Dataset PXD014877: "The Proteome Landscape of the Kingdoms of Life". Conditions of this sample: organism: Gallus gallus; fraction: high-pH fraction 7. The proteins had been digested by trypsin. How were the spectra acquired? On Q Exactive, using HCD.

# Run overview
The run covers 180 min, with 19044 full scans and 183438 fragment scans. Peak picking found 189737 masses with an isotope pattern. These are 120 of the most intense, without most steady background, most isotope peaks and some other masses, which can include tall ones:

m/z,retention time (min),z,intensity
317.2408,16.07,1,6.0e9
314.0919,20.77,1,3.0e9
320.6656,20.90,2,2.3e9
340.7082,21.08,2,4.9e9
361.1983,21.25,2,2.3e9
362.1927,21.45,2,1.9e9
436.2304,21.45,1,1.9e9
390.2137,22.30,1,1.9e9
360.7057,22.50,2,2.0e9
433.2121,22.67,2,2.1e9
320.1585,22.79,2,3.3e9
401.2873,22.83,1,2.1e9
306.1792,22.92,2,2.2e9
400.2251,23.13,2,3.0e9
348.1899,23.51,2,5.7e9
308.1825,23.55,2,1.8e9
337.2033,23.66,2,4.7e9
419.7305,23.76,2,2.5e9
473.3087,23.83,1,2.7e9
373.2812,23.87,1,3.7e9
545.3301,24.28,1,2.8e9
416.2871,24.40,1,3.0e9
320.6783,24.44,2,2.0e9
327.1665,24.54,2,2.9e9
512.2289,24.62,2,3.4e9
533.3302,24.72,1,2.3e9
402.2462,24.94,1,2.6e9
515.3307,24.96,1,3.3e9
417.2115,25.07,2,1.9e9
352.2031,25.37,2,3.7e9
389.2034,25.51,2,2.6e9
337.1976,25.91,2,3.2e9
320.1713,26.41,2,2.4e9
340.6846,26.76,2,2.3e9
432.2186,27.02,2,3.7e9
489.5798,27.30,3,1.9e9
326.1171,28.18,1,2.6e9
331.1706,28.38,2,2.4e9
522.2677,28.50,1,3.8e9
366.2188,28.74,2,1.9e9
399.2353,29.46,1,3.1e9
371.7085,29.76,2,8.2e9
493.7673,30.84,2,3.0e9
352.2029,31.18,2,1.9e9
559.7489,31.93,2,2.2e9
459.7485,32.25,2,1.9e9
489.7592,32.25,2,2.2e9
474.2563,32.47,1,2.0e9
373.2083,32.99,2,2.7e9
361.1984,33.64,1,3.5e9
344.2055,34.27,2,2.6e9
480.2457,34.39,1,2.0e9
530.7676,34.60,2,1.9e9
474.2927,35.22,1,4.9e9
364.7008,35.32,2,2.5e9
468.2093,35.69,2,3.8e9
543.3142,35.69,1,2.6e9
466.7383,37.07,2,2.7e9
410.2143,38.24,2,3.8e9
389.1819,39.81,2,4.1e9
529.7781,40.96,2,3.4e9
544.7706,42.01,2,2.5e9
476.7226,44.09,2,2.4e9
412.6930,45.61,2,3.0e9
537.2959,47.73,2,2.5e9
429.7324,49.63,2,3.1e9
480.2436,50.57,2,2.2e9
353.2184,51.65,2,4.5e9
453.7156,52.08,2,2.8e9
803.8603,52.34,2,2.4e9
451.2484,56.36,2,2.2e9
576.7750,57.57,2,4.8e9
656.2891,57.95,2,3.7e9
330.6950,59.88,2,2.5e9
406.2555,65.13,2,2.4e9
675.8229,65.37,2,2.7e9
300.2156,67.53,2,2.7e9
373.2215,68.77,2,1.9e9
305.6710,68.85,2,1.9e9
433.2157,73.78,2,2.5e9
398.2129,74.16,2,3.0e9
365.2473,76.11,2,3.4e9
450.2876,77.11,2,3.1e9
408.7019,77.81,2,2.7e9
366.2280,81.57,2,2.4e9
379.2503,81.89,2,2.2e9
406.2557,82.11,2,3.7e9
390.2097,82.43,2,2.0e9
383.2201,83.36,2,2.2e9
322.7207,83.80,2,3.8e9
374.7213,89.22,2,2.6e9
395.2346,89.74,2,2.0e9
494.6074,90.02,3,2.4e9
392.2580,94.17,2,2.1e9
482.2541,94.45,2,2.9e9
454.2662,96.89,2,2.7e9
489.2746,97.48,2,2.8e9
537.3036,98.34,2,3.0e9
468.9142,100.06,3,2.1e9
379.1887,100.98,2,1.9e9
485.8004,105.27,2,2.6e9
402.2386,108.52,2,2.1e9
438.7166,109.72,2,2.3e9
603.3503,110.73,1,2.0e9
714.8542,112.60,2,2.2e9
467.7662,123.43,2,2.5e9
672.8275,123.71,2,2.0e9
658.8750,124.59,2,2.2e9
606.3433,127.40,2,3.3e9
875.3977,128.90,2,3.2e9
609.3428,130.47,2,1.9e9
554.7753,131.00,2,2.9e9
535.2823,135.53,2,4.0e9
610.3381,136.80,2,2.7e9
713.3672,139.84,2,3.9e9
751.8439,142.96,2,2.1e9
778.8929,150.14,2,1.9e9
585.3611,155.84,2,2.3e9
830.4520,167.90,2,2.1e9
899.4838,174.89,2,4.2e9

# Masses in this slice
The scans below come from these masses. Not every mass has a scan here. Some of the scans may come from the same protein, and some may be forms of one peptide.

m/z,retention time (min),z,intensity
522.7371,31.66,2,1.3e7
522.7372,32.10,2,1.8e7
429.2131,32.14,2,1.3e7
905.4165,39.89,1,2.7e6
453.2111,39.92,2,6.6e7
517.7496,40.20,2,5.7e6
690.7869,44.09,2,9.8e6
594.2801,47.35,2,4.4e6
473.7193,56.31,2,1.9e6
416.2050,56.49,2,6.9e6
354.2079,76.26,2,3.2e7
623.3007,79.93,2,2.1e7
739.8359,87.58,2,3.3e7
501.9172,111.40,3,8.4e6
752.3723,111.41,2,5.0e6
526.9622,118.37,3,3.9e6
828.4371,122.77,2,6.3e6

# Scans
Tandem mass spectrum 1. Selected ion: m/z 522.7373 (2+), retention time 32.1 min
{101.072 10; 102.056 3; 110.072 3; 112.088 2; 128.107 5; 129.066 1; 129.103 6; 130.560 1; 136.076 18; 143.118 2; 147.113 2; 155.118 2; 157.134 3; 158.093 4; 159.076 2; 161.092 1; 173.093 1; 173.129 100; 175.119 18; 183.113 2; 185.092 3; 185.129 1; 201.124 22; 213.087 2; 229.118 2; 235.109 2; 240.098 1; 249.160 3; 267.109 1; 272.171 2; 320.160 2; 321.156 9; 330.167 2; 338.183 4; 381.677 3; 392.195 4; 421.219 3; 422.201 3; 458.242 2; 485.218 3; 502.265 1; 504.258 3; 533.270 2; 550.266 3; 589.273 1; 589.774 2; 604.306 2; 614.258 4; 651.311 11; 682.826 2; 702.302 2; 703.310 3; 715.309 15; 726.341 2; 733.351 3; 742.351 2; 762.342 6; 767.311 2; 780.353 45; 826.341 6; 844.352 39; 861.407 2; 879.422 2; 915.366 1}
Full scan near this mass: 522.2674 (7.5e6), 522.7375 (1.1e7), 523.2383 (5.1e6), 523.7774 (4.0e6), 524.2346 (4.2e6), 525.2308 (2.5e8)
Identified fragments: 175.119 = y_1+ +R | 338.183 = y_2+ +Y | 485.218 = y_3+ +M(ox) | 614.258 = y_4+ +E | 715.309 = y_5+ +T | 844.352 = y_6+ +E | 201.124 = b_2+ +TV | 330.167 = b_3+ +E | 158.093 = y_1-NH3+ | 321.156 = y_2-NH3+ | 421.219 = y_3-CH4SO+ | 550.266 = y_4-CH4SO+ | 651.311 = y_5-CH4SO+ | 780.353 = y_6-CH4SO+ | 826.341 = y_6-H2O+ | 879.422 = y_7-CH4SO+ | 183.113 = b_2-H2O+ | 173.129 = a_2+ | 229.118 = VE internal | 102.056 = immonium E | 112.088 = immonium R-NH3 | 136.076 = immonium Y
Best candidate: TVETEM(ox)YR
Assignment confidence: 99%
Protein: peptidylprolyl isomerase (FKBP8, A0A8V1A2D9)

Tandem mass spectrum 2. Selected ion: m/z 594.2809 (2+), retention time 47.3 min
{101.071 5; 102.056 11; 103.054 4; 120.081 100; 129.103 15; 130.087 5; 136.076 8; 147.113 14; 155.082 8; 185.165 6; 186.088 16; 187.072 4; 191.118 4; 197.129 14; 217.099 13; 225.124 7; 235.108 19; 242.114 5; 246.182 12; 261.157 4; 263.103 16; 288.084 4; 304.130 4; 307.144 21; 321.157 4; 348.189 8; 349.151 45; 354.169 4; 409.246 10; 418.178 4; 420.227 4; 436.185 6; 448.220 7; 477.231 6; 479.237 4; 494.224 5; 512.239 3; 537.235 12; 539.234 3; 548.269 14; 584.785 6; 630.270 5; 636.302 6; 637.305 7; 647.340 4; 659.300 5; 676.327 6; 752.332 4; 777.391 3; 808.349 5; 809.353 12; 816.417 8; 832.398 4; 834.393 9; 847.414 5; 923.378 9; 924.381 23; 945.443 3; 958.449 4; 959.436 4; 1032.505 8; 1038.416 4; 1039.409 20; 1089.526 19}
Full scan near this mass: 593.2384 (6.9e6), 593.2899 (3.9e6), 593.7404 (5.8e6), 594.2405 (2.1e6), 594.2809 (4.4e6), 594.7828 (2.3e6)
Identified fragments: 147.113 = y_1+ +K | 261.157 = y_2+ +N | 348.189 = y_3+ +S | 477.231 = y_4+ +E | 548.269 = y_5+ +A | 676.327 = y_6+ +Q | 834.393 = y_8+ +GT | 225.124 = b_2+ +(pyro)-QL | 354.169 = b_3+ +E | 512.239 = b_5+ +GT | 129.103 = y_1-H2O+ | 130.087 = y_1-NH3+ | 659.300 = y_6-NH3+ | 494.224 = b_5-H2O+ | 197.129 = a_2+ | 101.071 = immonium Q | 102.056 = immonium E
Best candidate: (pyro)-QLEGTQAESNK
Assignment confidence: 99%
Protein: Kinesin-like protein (KIF5B, E1C3A1)
Probably mixed in: FDDGDVTEC(cam)K, charge 2, m/z 593.24; its peaks: 263.103 = b_2+ | 307.144 = y_2+ | 436.185 = y_3+ | 537.235 = y_4+ | 636.302 = y_5+ | 808.349 = y_7+ | 923.378 = y_8+

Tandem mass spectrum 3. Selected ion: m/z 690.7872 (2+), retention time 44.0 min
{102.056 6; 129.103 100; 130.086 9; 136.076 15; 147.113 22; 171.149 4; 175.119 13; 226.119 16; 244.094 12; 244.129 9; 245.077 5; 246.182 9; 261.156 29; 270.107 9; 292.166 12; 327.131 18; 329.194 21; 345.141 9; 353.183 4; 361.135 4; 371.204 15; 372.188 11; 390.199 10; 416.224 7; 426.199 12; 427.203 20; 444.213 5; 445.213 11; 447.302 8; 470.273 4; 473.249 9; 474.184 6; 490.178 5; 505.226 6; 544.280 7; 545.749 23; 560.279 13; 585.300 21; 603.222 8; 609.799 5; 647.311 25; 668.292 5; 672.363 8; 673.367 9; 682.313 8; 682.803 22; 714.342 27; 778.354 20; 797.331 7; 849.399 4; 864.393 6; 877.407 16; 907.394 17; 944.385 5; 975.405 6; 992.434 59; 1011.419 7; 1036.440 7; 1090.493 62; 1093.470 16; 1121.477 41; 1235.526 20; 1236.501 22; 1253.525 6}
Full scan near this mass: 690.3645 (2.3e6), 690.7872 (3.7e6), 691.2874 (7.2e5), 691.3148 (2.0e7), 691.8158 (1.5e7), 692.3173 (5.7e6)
Identified fragments: 175.119 = y_1+ +R | 329.194 = y_3+ +PG | 416.224 = y_4+ +S | 473.249 = y_5+ +G | 560.279 = y_6+ +S | 647.311 = y_7+ +S | 778.354 = y_8+ +M | 907.394 = y_9+ +E | 1036.440 = y_10+ +E | 1093.470 = y_11+ +G | 345.141 = b_4+ | 474.184 = b_5+ +E | 603.222 = b_6+ +E | 270.107 = b_3-H2O+ | 327.131 = b_4-H2O+ | 361.135 = SSGE internal | 102.056 = immonium E
Best candidate: (ac)-ASSGEEMSSGSPGR
Assignment confidence: 99%
Protein: peptidylprolyl isomerase (FKBP8, A0A8V1A2D9)
Probably mixed in: RVDVDEYDENK, charge 2, m/z 691.31; its peaks: 147.113 = y_1+ | 261.156 = y_2+ | 371.204 = b_3+ | 390.199 = y_3+ | 470.273 = b_4+ | 505.226 = y_4+ | 585.300 = b_5+ | 668.292 = y_5+ | 714.342 = b_6+ | 797.331 = y_6+ | 877.407 = b_7+ | 992.434 = b_8+ | 1121.477 = b_9+ | 1235.526 = b_10+

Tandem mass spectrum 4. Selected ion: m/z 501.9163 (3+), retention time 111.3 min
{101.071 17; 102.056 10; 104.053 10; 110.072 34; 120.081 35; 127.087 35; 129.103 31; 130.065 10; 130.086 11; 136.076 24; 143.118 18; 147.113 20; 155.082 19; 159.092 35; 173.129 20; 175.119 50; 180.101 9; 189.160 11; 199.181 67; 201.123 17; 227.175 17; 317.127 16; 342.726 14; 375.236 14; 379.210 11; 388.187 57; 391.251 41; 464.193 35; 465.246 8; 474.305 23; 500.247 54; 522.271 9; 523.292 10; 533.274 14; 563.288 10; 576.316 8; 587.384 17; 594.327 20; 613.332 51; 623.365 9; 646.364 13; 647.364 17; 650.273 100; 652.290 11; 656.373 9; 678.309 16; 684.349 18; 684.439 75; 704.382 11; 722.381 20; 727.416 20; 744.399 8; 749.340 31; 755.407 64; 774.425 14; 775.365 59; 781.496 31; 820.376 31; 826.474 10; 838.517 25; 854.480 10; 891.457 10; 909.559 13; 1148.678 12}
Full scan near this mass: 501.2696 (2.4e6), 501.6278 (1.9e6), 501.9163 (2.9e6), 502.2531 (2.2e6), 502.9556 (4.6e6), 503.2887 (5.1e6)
Identified fragments: 175.119 = y_1+ +R | 464.193 = y_3+ +C(cam)E | 650.273 = y_4+ +W | 749.340 = y_5+ +V | 820.376 = y_6+ +A | 500.247 = b_4+ | 613.332 = b_5+ +L | 755.407 = b_7+ +AA | 854.480 = b_8+ +V | 317.127 = y_4-NH3++ | 727.416 = a_7+ | 826.474 = a_8+ | 102.056 = immonium E | 159.092 = immonium W
Best candidate: RVEDLAAVWC(cam)ER
Assignment confidence: 99%
Protein: Pre-mRNA-splicing factor SYF1 (RCJMB04_29p4, Q5ZI64)

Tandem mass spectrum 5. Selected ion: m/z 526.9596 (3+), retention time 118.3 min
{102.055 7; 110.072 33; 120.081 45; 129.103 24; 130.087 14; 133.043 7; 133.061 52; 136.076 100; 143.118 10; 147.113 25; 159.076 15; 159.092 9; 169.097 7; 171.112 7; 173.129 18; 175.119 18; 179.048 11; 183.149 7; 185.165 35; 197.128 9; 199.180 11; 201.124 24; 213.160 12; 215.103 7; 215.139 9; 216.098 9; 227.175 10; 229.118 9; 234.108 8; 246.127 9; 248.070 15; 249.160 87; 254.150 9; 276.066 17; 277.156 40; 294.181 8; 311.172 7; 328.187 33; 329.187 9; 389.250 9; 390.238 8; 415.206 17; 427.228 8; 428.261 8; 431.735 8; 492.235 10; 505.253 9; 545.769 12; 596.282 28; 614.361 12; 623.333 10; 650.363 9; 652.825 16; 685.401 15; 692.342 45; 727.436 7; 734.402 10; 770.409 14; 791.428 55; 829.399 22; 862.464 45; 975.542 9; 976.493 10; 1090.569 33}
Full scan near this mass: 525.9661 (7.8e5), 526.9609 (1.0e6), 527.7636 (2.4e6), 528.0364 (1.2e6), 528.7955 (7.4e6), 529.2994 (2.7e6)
Identified fragments: 147.113 = y_1+ +K | 734.402 = y_6+ | 791.428 = y_7+ +G | 862.464 = y_8+ +A | 431.735 = y_8++ | 975.542 = y_9+ +L | 1090.569 = y_10+ +D | 277.156 = b_2+ +LY | 390.238 = b_3+ +L | 129.103 = y_1-H2O+ | 130.087 = y_1-NH3+ | 249.160 = a_2+ | 216.098 = AGS internal | 328.187 = LVD internal | 102.055 = immonium E | 136.076 = immonium Y
Best candidate: LYLVDLAGSEK(cam)VSK
Assignment confidence: 35%
Protein: Kinesin-like protein (KIF5B, E1C3A1) (or a close relative), if the peptide is right

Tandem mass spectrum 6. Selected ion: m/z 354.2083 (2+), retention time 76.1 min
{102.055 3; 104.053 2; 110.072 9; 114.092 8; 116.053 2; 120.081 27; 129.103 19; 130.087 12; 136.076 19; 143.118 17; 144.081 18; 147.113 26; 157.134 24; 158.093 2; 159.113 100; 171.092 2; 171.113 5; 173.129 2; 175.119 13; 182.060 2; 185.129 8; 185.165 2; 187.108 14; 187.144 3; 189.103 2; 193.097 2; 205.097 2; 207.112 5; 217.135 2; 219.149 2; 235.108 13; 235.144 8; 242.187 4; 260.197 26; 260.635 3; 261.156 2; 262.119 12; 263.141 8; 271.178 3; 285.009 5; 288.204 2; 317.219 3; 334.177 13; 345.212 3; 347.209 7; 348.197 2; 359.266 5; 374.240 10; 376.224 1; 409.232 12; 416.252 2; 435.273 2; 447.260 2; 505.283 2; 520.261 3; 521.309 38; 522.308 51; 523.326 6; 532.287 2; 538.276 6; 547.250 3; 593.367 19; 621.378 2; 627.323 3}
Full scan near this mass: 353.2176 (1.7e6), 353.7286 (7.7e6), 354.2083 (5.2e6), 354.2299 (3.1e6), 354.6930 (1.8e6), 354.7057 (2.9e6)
Identified fragments: 147.113 = y_1+ +K | 260.197 = y_2+ +L | 317.219 = y_3+ +G | 374.240 = y_4+ +G | 521.309 = y_5+ +F | 261.156 = y_5++ | 187.108 = b_2+ +SV | 334.177 = b_3+ +F | 129.103 = y_1-H2O+ | 130.087 = y_1-NH3+ | 242.187 = y_2-H2O+ | 159.113 = a_2+ | 143.118 = GL-CO internal | 171.113 = GL internal | 205.097 = FG internal | 262.119 = FGG internal | 120.081 = immonium F
Best candidate: SVFGGLK
Assignment confidence: 95%
Protein: Pre-mRNA-splicing factor SYF1 (RCJMB04_29p4, Q5ZI64)

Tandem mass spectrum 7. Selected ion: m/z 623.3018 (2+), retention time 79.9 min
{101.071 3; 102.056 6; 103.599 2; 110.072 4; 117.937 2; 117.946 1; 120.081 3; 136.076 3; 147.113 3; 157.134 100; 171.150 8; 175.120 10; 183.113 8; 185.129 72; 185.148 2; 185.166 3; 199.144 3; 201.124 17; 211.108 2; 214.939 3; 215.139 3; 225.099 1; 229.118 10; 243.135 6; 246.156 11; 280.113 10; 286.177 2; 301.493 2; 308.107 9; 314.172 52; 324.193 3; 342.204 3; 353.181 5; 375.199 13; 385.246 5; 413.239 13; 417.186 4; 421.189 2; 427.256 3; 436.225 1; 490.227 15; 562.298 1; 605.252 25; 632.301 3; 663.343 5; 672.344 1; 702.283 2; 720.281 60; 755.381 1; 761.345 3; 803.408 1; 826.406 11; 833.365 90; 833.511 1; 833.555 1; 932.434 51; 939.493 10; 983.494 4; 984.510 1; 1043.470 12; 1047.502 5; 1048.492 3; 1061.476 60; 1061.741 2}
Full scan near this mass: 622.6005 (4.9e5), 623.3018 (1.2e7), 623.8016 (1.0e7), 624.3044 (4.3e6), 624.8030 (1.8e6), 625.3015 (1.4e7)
Identified fragments: 175.120 = y_1+ +R | 246.156 = y_2+ +A | 375.199 = y_3+ +E | 490.227 = y_4+ +D | 605.252 = y_5+ +D | 720.281 = y_6+ +D | 833.365 = y_7+ +L | 417.186 = y_7++ | 932.434 = y_8+ +V | 1061.476 = y_9+ +E | 185.129 = b_2+ +AI | 314.172 = b_3+ +E | 413.239 = b_4+ +V | 1043.470 = y_9-H2O+ | 157.134 = a_2+ | 286.177 = a_3+ | 385.246 = a_4+ | 201.124 = EV-CO internal | 211.108 = EV-H2O internal | 215.139 = IE-CO internal | 229.118 = EV internal | 243.135 = IE internal | 324.193 = IEV-H2O internal | 342.204 = IEV internal | 102.056 = immonium E
Best candidate: AIEVLDDDEAR
Assignment confidence: 99%
Protein: Pre-mRNA-splicing factor SYF1 (RCJMB04_29p4, Q5ZI64)

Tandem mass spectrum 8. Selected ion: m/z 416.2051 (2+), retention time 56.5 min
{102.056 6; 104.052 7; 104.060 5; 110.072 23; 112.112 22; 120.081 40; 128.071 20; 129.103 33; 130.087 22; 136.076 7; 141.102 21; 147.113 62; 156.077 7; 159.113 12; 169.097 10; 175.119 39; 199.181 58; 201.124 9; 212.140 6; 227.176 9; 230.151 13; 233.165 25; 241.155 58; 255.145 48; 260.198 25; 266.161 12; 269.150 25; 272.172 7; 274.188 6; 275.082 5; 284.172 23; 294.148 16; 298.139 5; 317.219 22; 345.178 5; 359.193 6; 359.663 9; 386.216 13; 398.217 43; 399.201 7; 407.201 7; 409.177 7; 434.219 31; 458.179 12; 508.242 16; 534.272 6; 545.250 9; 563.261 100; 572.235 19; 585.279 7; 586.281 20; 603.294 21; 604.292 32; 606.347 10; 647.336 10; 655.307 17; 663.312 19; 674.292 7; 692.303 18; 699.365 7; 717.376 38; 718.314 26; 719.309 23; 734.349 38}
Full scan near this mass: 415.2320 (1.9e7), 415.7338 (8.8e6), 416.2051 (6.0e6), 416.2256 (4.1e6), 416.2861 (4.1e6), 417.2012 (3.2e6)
Identified fragments: 147.113 = y_1+ +K | 260.198 = y_2+ +I | 534.272 = y_4+ +C(cam)N | 663.312 = y_5+ +E | 734.349 = y_6+ +A | 169.097 = b_2+ +PA | 298.139 = b_3+ +E | 129.103 = y_1-H2O+ | 130.087 = y_1-NH3+ | 141.102 = a_2+ | 407.201 = precursor-H2O++ | 102.056 = immonium E
Best candidate: PAEC(cam)NIK
Assignment confidence: 99%
Protein: Kinesin-like protein (KIF5B, E1C3A1)

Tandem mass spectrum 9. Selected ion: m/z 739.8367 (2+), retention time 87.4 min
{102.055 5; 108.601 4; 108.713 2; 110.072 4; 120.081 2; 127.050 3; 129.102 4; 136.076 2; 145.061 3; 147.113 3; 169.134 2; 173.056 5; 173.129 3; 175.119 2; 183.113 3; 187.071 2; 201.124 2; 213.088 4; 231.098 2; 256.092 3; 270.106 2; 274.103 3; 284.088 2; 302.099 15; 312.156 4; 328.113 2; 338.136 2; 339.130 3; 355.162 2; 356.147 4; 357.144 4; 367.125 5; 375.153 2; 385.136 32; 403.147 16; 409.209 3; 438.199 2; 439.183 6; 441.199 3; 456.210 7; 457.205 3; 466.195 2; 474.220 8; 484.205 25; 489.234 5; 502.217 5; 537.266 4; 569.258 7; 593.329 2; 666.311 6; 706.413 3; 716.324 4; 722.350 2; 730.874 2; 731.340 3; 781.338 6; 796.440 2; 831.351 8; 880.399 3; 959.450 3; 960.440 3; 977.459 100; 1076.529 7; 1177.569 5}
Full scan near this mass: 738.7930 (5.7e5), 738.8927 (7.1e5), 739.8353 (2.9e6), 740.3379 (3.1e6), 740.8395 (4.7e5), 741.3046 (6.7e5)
Identified fragments: 147.113 = y_1+ +K | 409.209 = y_3+ +FD | 537.266 = y_4+ +Q | 666.311 = y_5+ +E | 781.338 = y_6+ +D | 880.399 = y_7+ +V | 977.459 = y_8+ +P | 489.234 = y_8++ | 1076.529 = y_9+ +V | 1177.569 = y_10+ +T | 173.056 = b_2+ +N(deam)G | 302.099 = b_3+ +E | 403.147 = b_4+ +T | 502.217 = b_5+ +V | 129.102 = y_1-H2O+ | 959.450 = y_8-H2O+ | 960.440 = y_8-NH3+ | 284.088 = b_3-H2O+ | 385.136 = b_4-H2O+ | 484.205 = b_5-H2O+ | 145.061 = a_2+ | 274.103 = a_3+ | 375.153 = a_4+ | 474.220 = a_5+ | 173.129 = TV-CO internal | 183.113 = TV-H2O internal | 187.071 = GE internal | 201.124 = TV internal | 213.088 = ET-H2O internal | 231.098 = ET internal | 312.156 = PVD internal | 441.199 = PVDE internal | 569.258 = PVDEQ internal | 716.324 = PVDEQF internal | 102.055 = immonium E | 120.081 = immonium F
Best candidate: N(deam)GETVPVDEQFDK
Assignment confidence: 99%
Protein: Kinesin-like protein (KIF5B, E1C3A1)

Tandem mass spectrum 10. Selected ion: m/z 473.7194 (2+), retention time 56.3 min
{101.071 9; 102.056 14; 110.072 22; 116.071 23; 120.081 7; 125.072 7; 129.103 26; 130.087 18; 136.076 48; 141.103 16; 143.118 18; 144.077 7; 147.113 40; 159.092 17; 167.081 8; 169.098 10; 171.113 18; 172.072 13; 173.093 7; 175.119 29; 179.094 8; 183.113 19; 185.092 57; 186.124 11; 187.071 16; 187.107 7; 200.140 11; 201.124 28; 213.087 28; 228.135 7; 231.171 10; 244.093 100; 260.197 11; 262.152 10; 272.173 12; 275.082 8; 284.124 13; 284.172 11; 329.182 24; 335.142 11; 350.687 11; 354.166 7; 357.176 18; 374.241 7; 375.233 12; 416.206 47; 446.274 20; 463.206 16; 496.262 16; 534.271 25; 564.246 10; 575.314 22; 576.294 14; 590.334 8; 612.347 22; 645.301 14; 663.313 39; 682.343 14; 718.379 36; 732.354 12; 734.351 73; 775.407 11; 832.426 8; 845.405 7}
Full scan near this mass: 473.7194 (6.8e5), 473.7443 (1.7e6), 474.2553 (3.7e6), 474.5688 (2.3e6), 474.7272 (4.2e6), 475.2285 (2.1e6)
Relative to scan 8, this peptide measures about 115.03 Da heavier. Recurring here: scan 8's y_1+, y_2+, y_4+, y_5+ and y_6+. Moved by the same mass: that scan's b_2+ to 284.124 (b_3+ here).
Identified fragments: 147.113 = y_1+ +K | 260.197 = y_2+ +I | 374.241 = y_3+ +N | 534.271 = y_4+ +C(cam) | 663.313 = y_5+ +E | 734.351 = y_6+ +A | 416.206 = y_7++ +P | 213.087 = b_2+ +DP | 284.124 = b_3+ +A | 129.103 = y_1-H2O+ | 130.087 = y_1-NH3+ | 645.301 = y_5-H2O+ | 185.092 = a_2+ | 102.056 = immonium E
Best candidate: DPAEC(cam)NIK
Assignment confidence: 99%
Protein: Kinesin-like protein (KIF5B, E1C3A1)

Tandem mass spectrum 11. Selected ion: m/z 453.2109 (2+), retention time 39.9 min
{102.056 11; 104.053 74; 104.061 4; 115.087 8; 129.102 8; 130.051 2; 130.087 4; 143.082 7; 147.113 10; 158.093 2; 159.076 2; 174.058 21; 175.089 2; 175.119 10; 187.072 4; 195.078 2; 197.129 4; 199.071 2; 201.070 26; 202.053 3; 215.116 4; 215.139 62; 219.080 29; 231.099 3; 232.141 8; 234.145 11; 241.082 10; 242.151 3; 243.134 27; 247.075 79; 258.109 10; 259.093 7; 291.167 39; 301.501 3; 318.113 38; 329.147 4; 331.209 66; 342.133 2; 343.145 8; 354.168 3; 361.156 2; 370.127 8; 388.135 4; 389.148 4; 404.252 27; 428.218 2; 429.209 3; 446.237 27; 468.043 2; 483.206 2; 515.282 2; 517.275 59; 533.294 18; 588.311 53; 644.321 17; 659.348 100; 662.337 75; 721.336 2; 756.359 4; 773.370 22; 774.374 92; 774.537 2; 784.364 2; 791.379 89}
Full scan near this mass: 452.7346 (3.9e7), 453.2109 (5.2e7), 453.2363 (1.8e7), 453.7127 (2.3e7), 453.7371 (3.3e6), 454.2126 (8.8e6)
Identified fragments: 175.119 = y_1+ +R | 232.141 = y_2+ +G | 331.209 = y_3+ +V | 446.237 = y_4+ +D | 517.275 = y_5+ +A | 588.311 = y_6+ +A | 659.348 = y_7+ +A | 774.374 = y_8+ +D | 247.075 = b_2+ +MD | 318.113 = b_3+ +A | 389.148 = b_4+ +A | 158.093 = y_1-NH3+ | 215.116 = y_2-NH3+ | 429.209 = y_4-NH3+ | 756.359 = y_8-H2O+ | 219.080 = a_2+ | 361.156 = a_4+ | 115.087 = AA-CO internal | 143.082 = AA internal | 159.076 = DA-CO internal | 187.072 = DA internal | 258.109 = DAA internal | 329.147 = DAAA internal | 104.053 = immonium M
Best candidate: MDAAADVGR
Assignment confidence: 99%
Protein: Pre-mRNA-splicing factor SYF1 (RCJMB04_29p4, Q5ZI64)

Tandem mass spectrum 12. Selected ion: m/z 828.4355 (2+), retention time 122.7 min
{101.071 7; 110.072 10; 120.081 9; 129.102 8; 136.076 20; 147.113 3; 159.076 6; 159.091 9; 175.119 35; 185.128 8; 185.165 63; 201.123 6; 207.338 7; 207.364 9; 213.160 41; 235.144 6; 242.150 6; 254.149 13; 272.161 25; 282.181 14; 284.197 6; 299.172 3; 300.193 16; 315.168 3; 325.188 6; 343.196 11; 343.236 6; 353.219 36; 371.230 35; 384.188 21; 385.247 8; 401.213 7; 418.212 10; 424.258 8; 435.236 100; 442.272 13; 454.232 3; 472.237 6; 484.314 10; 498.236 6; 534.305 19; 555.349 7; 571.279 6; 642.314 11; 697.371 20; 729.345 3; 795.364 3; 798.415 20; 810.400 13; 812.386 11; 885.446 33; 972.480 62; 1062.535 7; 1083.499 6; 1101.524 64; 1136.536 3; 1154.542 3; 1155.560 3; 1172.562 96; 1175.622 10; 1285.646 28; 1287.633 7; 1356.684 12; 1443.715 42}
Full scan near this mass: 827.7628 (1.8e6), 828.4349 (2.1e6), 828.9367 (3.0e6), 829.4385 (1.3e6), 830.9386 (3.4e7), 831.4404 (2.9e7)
Identified fragments: 175.119 = y_1+ +R | 435.236 = y_3+ +PY | 534.305 = y_4+ +V | 697.371 = y_5+ +Y | 798.415 = y_6+ +T | 885.446 = y_7+ +S | 972.480 = y_8+ +S | 1101.524 = y_9+ +E | 1172.562 = y_10+ +A | 1285.646 = y_11+ +L | 1356.684 = y_12+ +A | 1443.715 = y_13+ +S | 213.160 = b_2+ +VI | 300.193 = b_3+ +S | 371.230 = b_4+ +A | 484.314 = b_5+ +L | 555.349 = b_6+ +A | 418.212 = y_3-NH3+ | 1154.542 = y_10-H2O+ | 282.181 = b_3-H2O+ | 353.219 = b_4-H2O+ | 185.165 = a_2+ | 343.236 = a_4+ | 159.076 = SA internal | 185.128 = AL internal | 201.123 = IS internal | 254.149 = ISA-H2O internal | 272.161 = ISA internal | 343.196 = SALA internal | 385.247 = ISAL internal | 136.076 = immonium Y
Best candidate: VISALAESSTYVPYR
Assignment confidence: 99%
Protein: Kinesin-like protein (KIF5B, E1C3A1)

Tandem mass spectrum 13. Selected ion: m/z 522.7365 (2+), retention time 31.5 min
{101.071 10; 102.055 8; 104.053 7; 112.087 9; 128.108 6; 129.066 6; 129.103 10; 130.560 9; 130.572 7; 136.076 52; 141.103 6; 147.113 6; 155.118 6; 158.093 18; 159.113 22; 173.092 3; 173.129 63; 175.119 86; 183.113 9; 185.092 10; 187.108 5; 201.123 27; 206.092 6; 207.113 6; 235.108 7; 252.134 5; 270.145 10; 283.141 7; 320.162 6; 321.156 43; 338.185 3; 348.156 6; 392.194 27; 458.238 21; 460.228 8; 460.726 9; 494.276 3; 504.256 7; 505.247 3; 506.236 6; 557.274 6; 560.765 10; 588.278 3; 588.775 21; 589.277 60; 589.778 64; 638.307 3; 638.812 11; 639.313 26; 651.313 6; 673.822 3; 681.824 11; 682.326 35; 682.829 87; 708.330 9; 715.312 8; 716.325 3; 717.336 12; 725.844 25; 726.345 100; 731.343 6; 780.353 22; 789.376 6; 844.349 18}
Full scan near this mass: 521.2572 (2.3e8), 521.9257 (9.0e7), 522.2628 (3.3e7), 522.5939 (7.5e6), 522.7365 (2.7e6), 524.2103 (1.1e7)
The same precursor as scan 1. The peaks in common include that scan's b_2+, y_1+, y_2+, y_5+ and y_6+.
Identified fragments: 175.119 = y_1+ +R | 338.185 = y_2+ +Y | 715.312 = y_5+ +TEM(ox) | 844.349 = y_6+ +E | 201.123 = b_2+ +TV | 158.093 = y_1-NH3+ | 321.156 = y_2-NH3+ | 651.313 = y_5-CH4SO+ | 780.353 = y_6-CH4SO+ | 183.113 = b_2-H2O+ | 173.129 = a_2+ | 102.055 = immonium E | 104.053 = immonium M | 112.087 = immonium R-NH3 | 136.076 = immonium Y
Best candidate: TVETEM(ox)YR
Assignment confidence: 95%
Protein: peptidylprolyl isomerase (FKBP8, A0A8V1A2D9)

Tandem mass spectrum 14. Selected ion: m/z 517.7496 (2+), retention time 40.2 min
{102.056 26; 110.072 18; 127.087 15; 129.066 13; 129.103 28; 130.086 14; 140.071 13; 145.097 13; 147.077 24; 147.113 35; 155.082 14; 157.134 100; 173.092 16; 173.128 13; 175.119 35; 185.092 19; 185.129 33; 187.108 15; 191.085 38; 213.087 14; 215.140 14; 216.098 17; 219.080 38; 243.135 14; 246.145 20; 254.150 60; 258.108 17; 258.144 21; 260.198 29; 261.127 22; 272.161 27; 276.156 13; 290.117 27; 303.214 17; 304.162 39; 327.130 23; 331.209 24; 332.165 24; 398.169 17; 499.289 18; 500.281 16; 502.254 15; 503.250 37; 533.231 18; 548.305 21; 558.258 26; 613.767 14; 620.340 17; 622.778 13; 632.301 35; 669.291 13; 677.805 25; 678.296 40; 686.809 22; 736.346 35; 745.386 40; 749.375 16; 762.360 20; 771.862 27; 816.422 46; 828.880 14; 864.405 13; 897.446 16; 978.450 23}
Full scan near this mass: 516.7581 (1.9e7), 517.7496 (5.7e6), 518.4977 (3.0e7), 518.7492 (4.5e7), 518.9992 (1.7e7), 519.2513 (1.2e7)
Identified fragments: 175.119 = y_1+ +R | 304.162 = y_2+ +E | 533.231 = y_4+ +ND | 632.301 = y_5+ +V | 745.386 = y_6+ +L | 816.422 = y_7+ +A | 219.080 = b_2+ +M(ox)A | 290.117 = b_3+ +A | 155.082 = b_2-CH4SO+ | 191.085 = a_2+ | 102.056 = immonium E
Best candidate: M(ox)AALVNDER
Assignment confidence: 99%
Protein: Pre-mRNA-splicing factor SYF1 (RCJMB04_29p4, Q5ZI64)

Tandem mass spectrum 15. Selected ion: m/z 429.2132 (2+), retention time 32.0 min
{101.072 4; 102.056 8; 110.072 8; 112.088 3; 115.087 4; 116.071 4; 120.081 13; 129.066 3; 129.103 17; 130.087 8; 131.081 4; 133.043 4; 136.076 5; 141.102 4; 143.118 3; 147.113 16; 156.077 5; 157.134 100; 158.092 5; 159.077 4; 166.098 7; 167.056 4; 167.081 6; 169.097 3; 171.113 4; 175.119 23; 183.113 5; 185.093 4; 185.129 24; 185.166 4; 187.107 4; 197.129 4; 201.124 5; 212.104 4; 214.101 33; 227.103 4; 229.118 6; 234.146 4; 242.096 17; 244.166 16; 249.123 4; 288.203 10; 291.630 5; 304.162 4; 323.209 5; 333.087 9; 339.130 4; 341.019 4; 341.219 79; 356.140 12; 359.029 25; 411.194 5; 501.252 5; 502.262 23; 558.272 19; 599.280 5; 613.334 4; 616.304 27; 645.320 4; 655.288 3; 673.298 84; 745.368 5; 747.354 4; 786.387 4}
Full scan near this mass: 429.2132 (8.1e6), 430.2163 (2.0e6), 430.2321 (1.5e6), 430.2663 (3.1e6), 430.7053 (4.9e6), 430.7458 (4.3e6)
Identified fragments: 147.113 = y_1+ +K | 244.166 = y_2+ +P | 341.219 = y_3+ +P | 501.252 = y_4+ +C(cam) | 558.272 = y_5+ +G | 673.298 = y_6+ +D | 786.387 = y_7+ +L | 185.129 = b_2+ +AL | 129.103 = y_1-H2O+ | 130.087 = y_1-NH3+ | 323.209 = y_3-H2O+ | 655.288 = y_6-H2O+ | 157.134 = a_2+ | 201.124 = LD-CO internal | 229.118 = LD internal | 333.087 = DGC(cam) internal | 133.043 = immonium C(cam)
Best candidate: ALDGC(cam)PPK
Assignment confidence: 99%
Protein: Pre-mRNA-splicing factor SYF1 (RCJMB04_29p4, Q5ZI64)

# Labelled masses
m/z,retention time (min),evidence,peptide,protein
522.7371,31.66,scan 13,TVETEM(ox)YR,FKBP8
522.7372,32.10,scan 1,TVETEM(ox)YR,FKBP8
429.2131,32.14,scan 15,ALDGC(cam)PPK,Pre-mRNA-splicing factor SYF1 (Q5ZI64)
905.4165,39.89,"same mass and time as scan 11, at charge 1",MDAAADVGR,Pre-mRNA-splicing factor SYF1 (Q5ZI64)
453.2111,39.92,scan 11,MDAAADVGR,Pre-mRNA-splicing factor SYF1 (Q5ZI64)
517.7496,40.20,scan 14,M(ox)AALVNDER,Pre-mRNA-splicing factor SYF1 (Q5ZI64)
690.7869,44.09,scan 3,(ac)-ASSGEEMSSGSPGR,FKBP8
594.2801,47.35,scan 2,(pyro)-QLEGTQAESNK,KIF5B
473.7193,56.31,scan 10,DPAEC(cam)NIK,KIF5B
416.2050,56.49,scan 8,PAEC(cam)NIK,KIF5B
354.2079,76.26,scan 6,SVFGGLK,Pre-mRNA-splicing factor SYF1 (Q5ZI64)
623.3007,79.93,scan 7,AIEVLDDDEAR,Pre-mRNA-splicing factor SYF1 (Q5ZI64)
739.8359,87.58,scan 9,N(deam)GETVPVDEQFDK,KIF5B
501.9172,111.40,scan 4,RVEDLAAVWC(cam)ER,Pre-mRNA-splicing factor SYF1 (Q5ZI64)
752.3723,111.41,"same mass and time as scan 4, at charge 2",RVEDLAAVWC(cam)ER,Pre-mRNA-splicing factor SYF1 (Q5ZI64)
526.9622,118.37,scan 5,LYLVDLAGSEK(cam)VSK (only a guess),"KIF5B (or a close relative), if the peptide is right"
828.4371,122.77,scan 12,VISALAESSTYVPYR,KIF5B

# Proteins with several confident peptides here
- Scans 1, 3 and 13: 2 peptides of peptidylprolyl isomerase (FKBP8, A0A8V1A2D9). These scans cover residues 50-63 and 401-408 of its 457 residues.
- Scans 2, 8, 9, 10 and 12: 5 peptides of Kinesin-like protein (KIF5B, E1C3A1). These scans cover residues 3-10, 264-278, 370-382 and 610-620 of its 966 residues. Scan 5 may belong here too.
- Scans 4, 6, 7, 11, 14 and 15: 6 peptides of Pre-mRNA-splicing factor SYF1 (RCJMB04_29p4, Q5ZI64). These scans cover residues 92-100, 183-191, 300-311, 455-462, 527-537 and 708-714 of its 716 residues.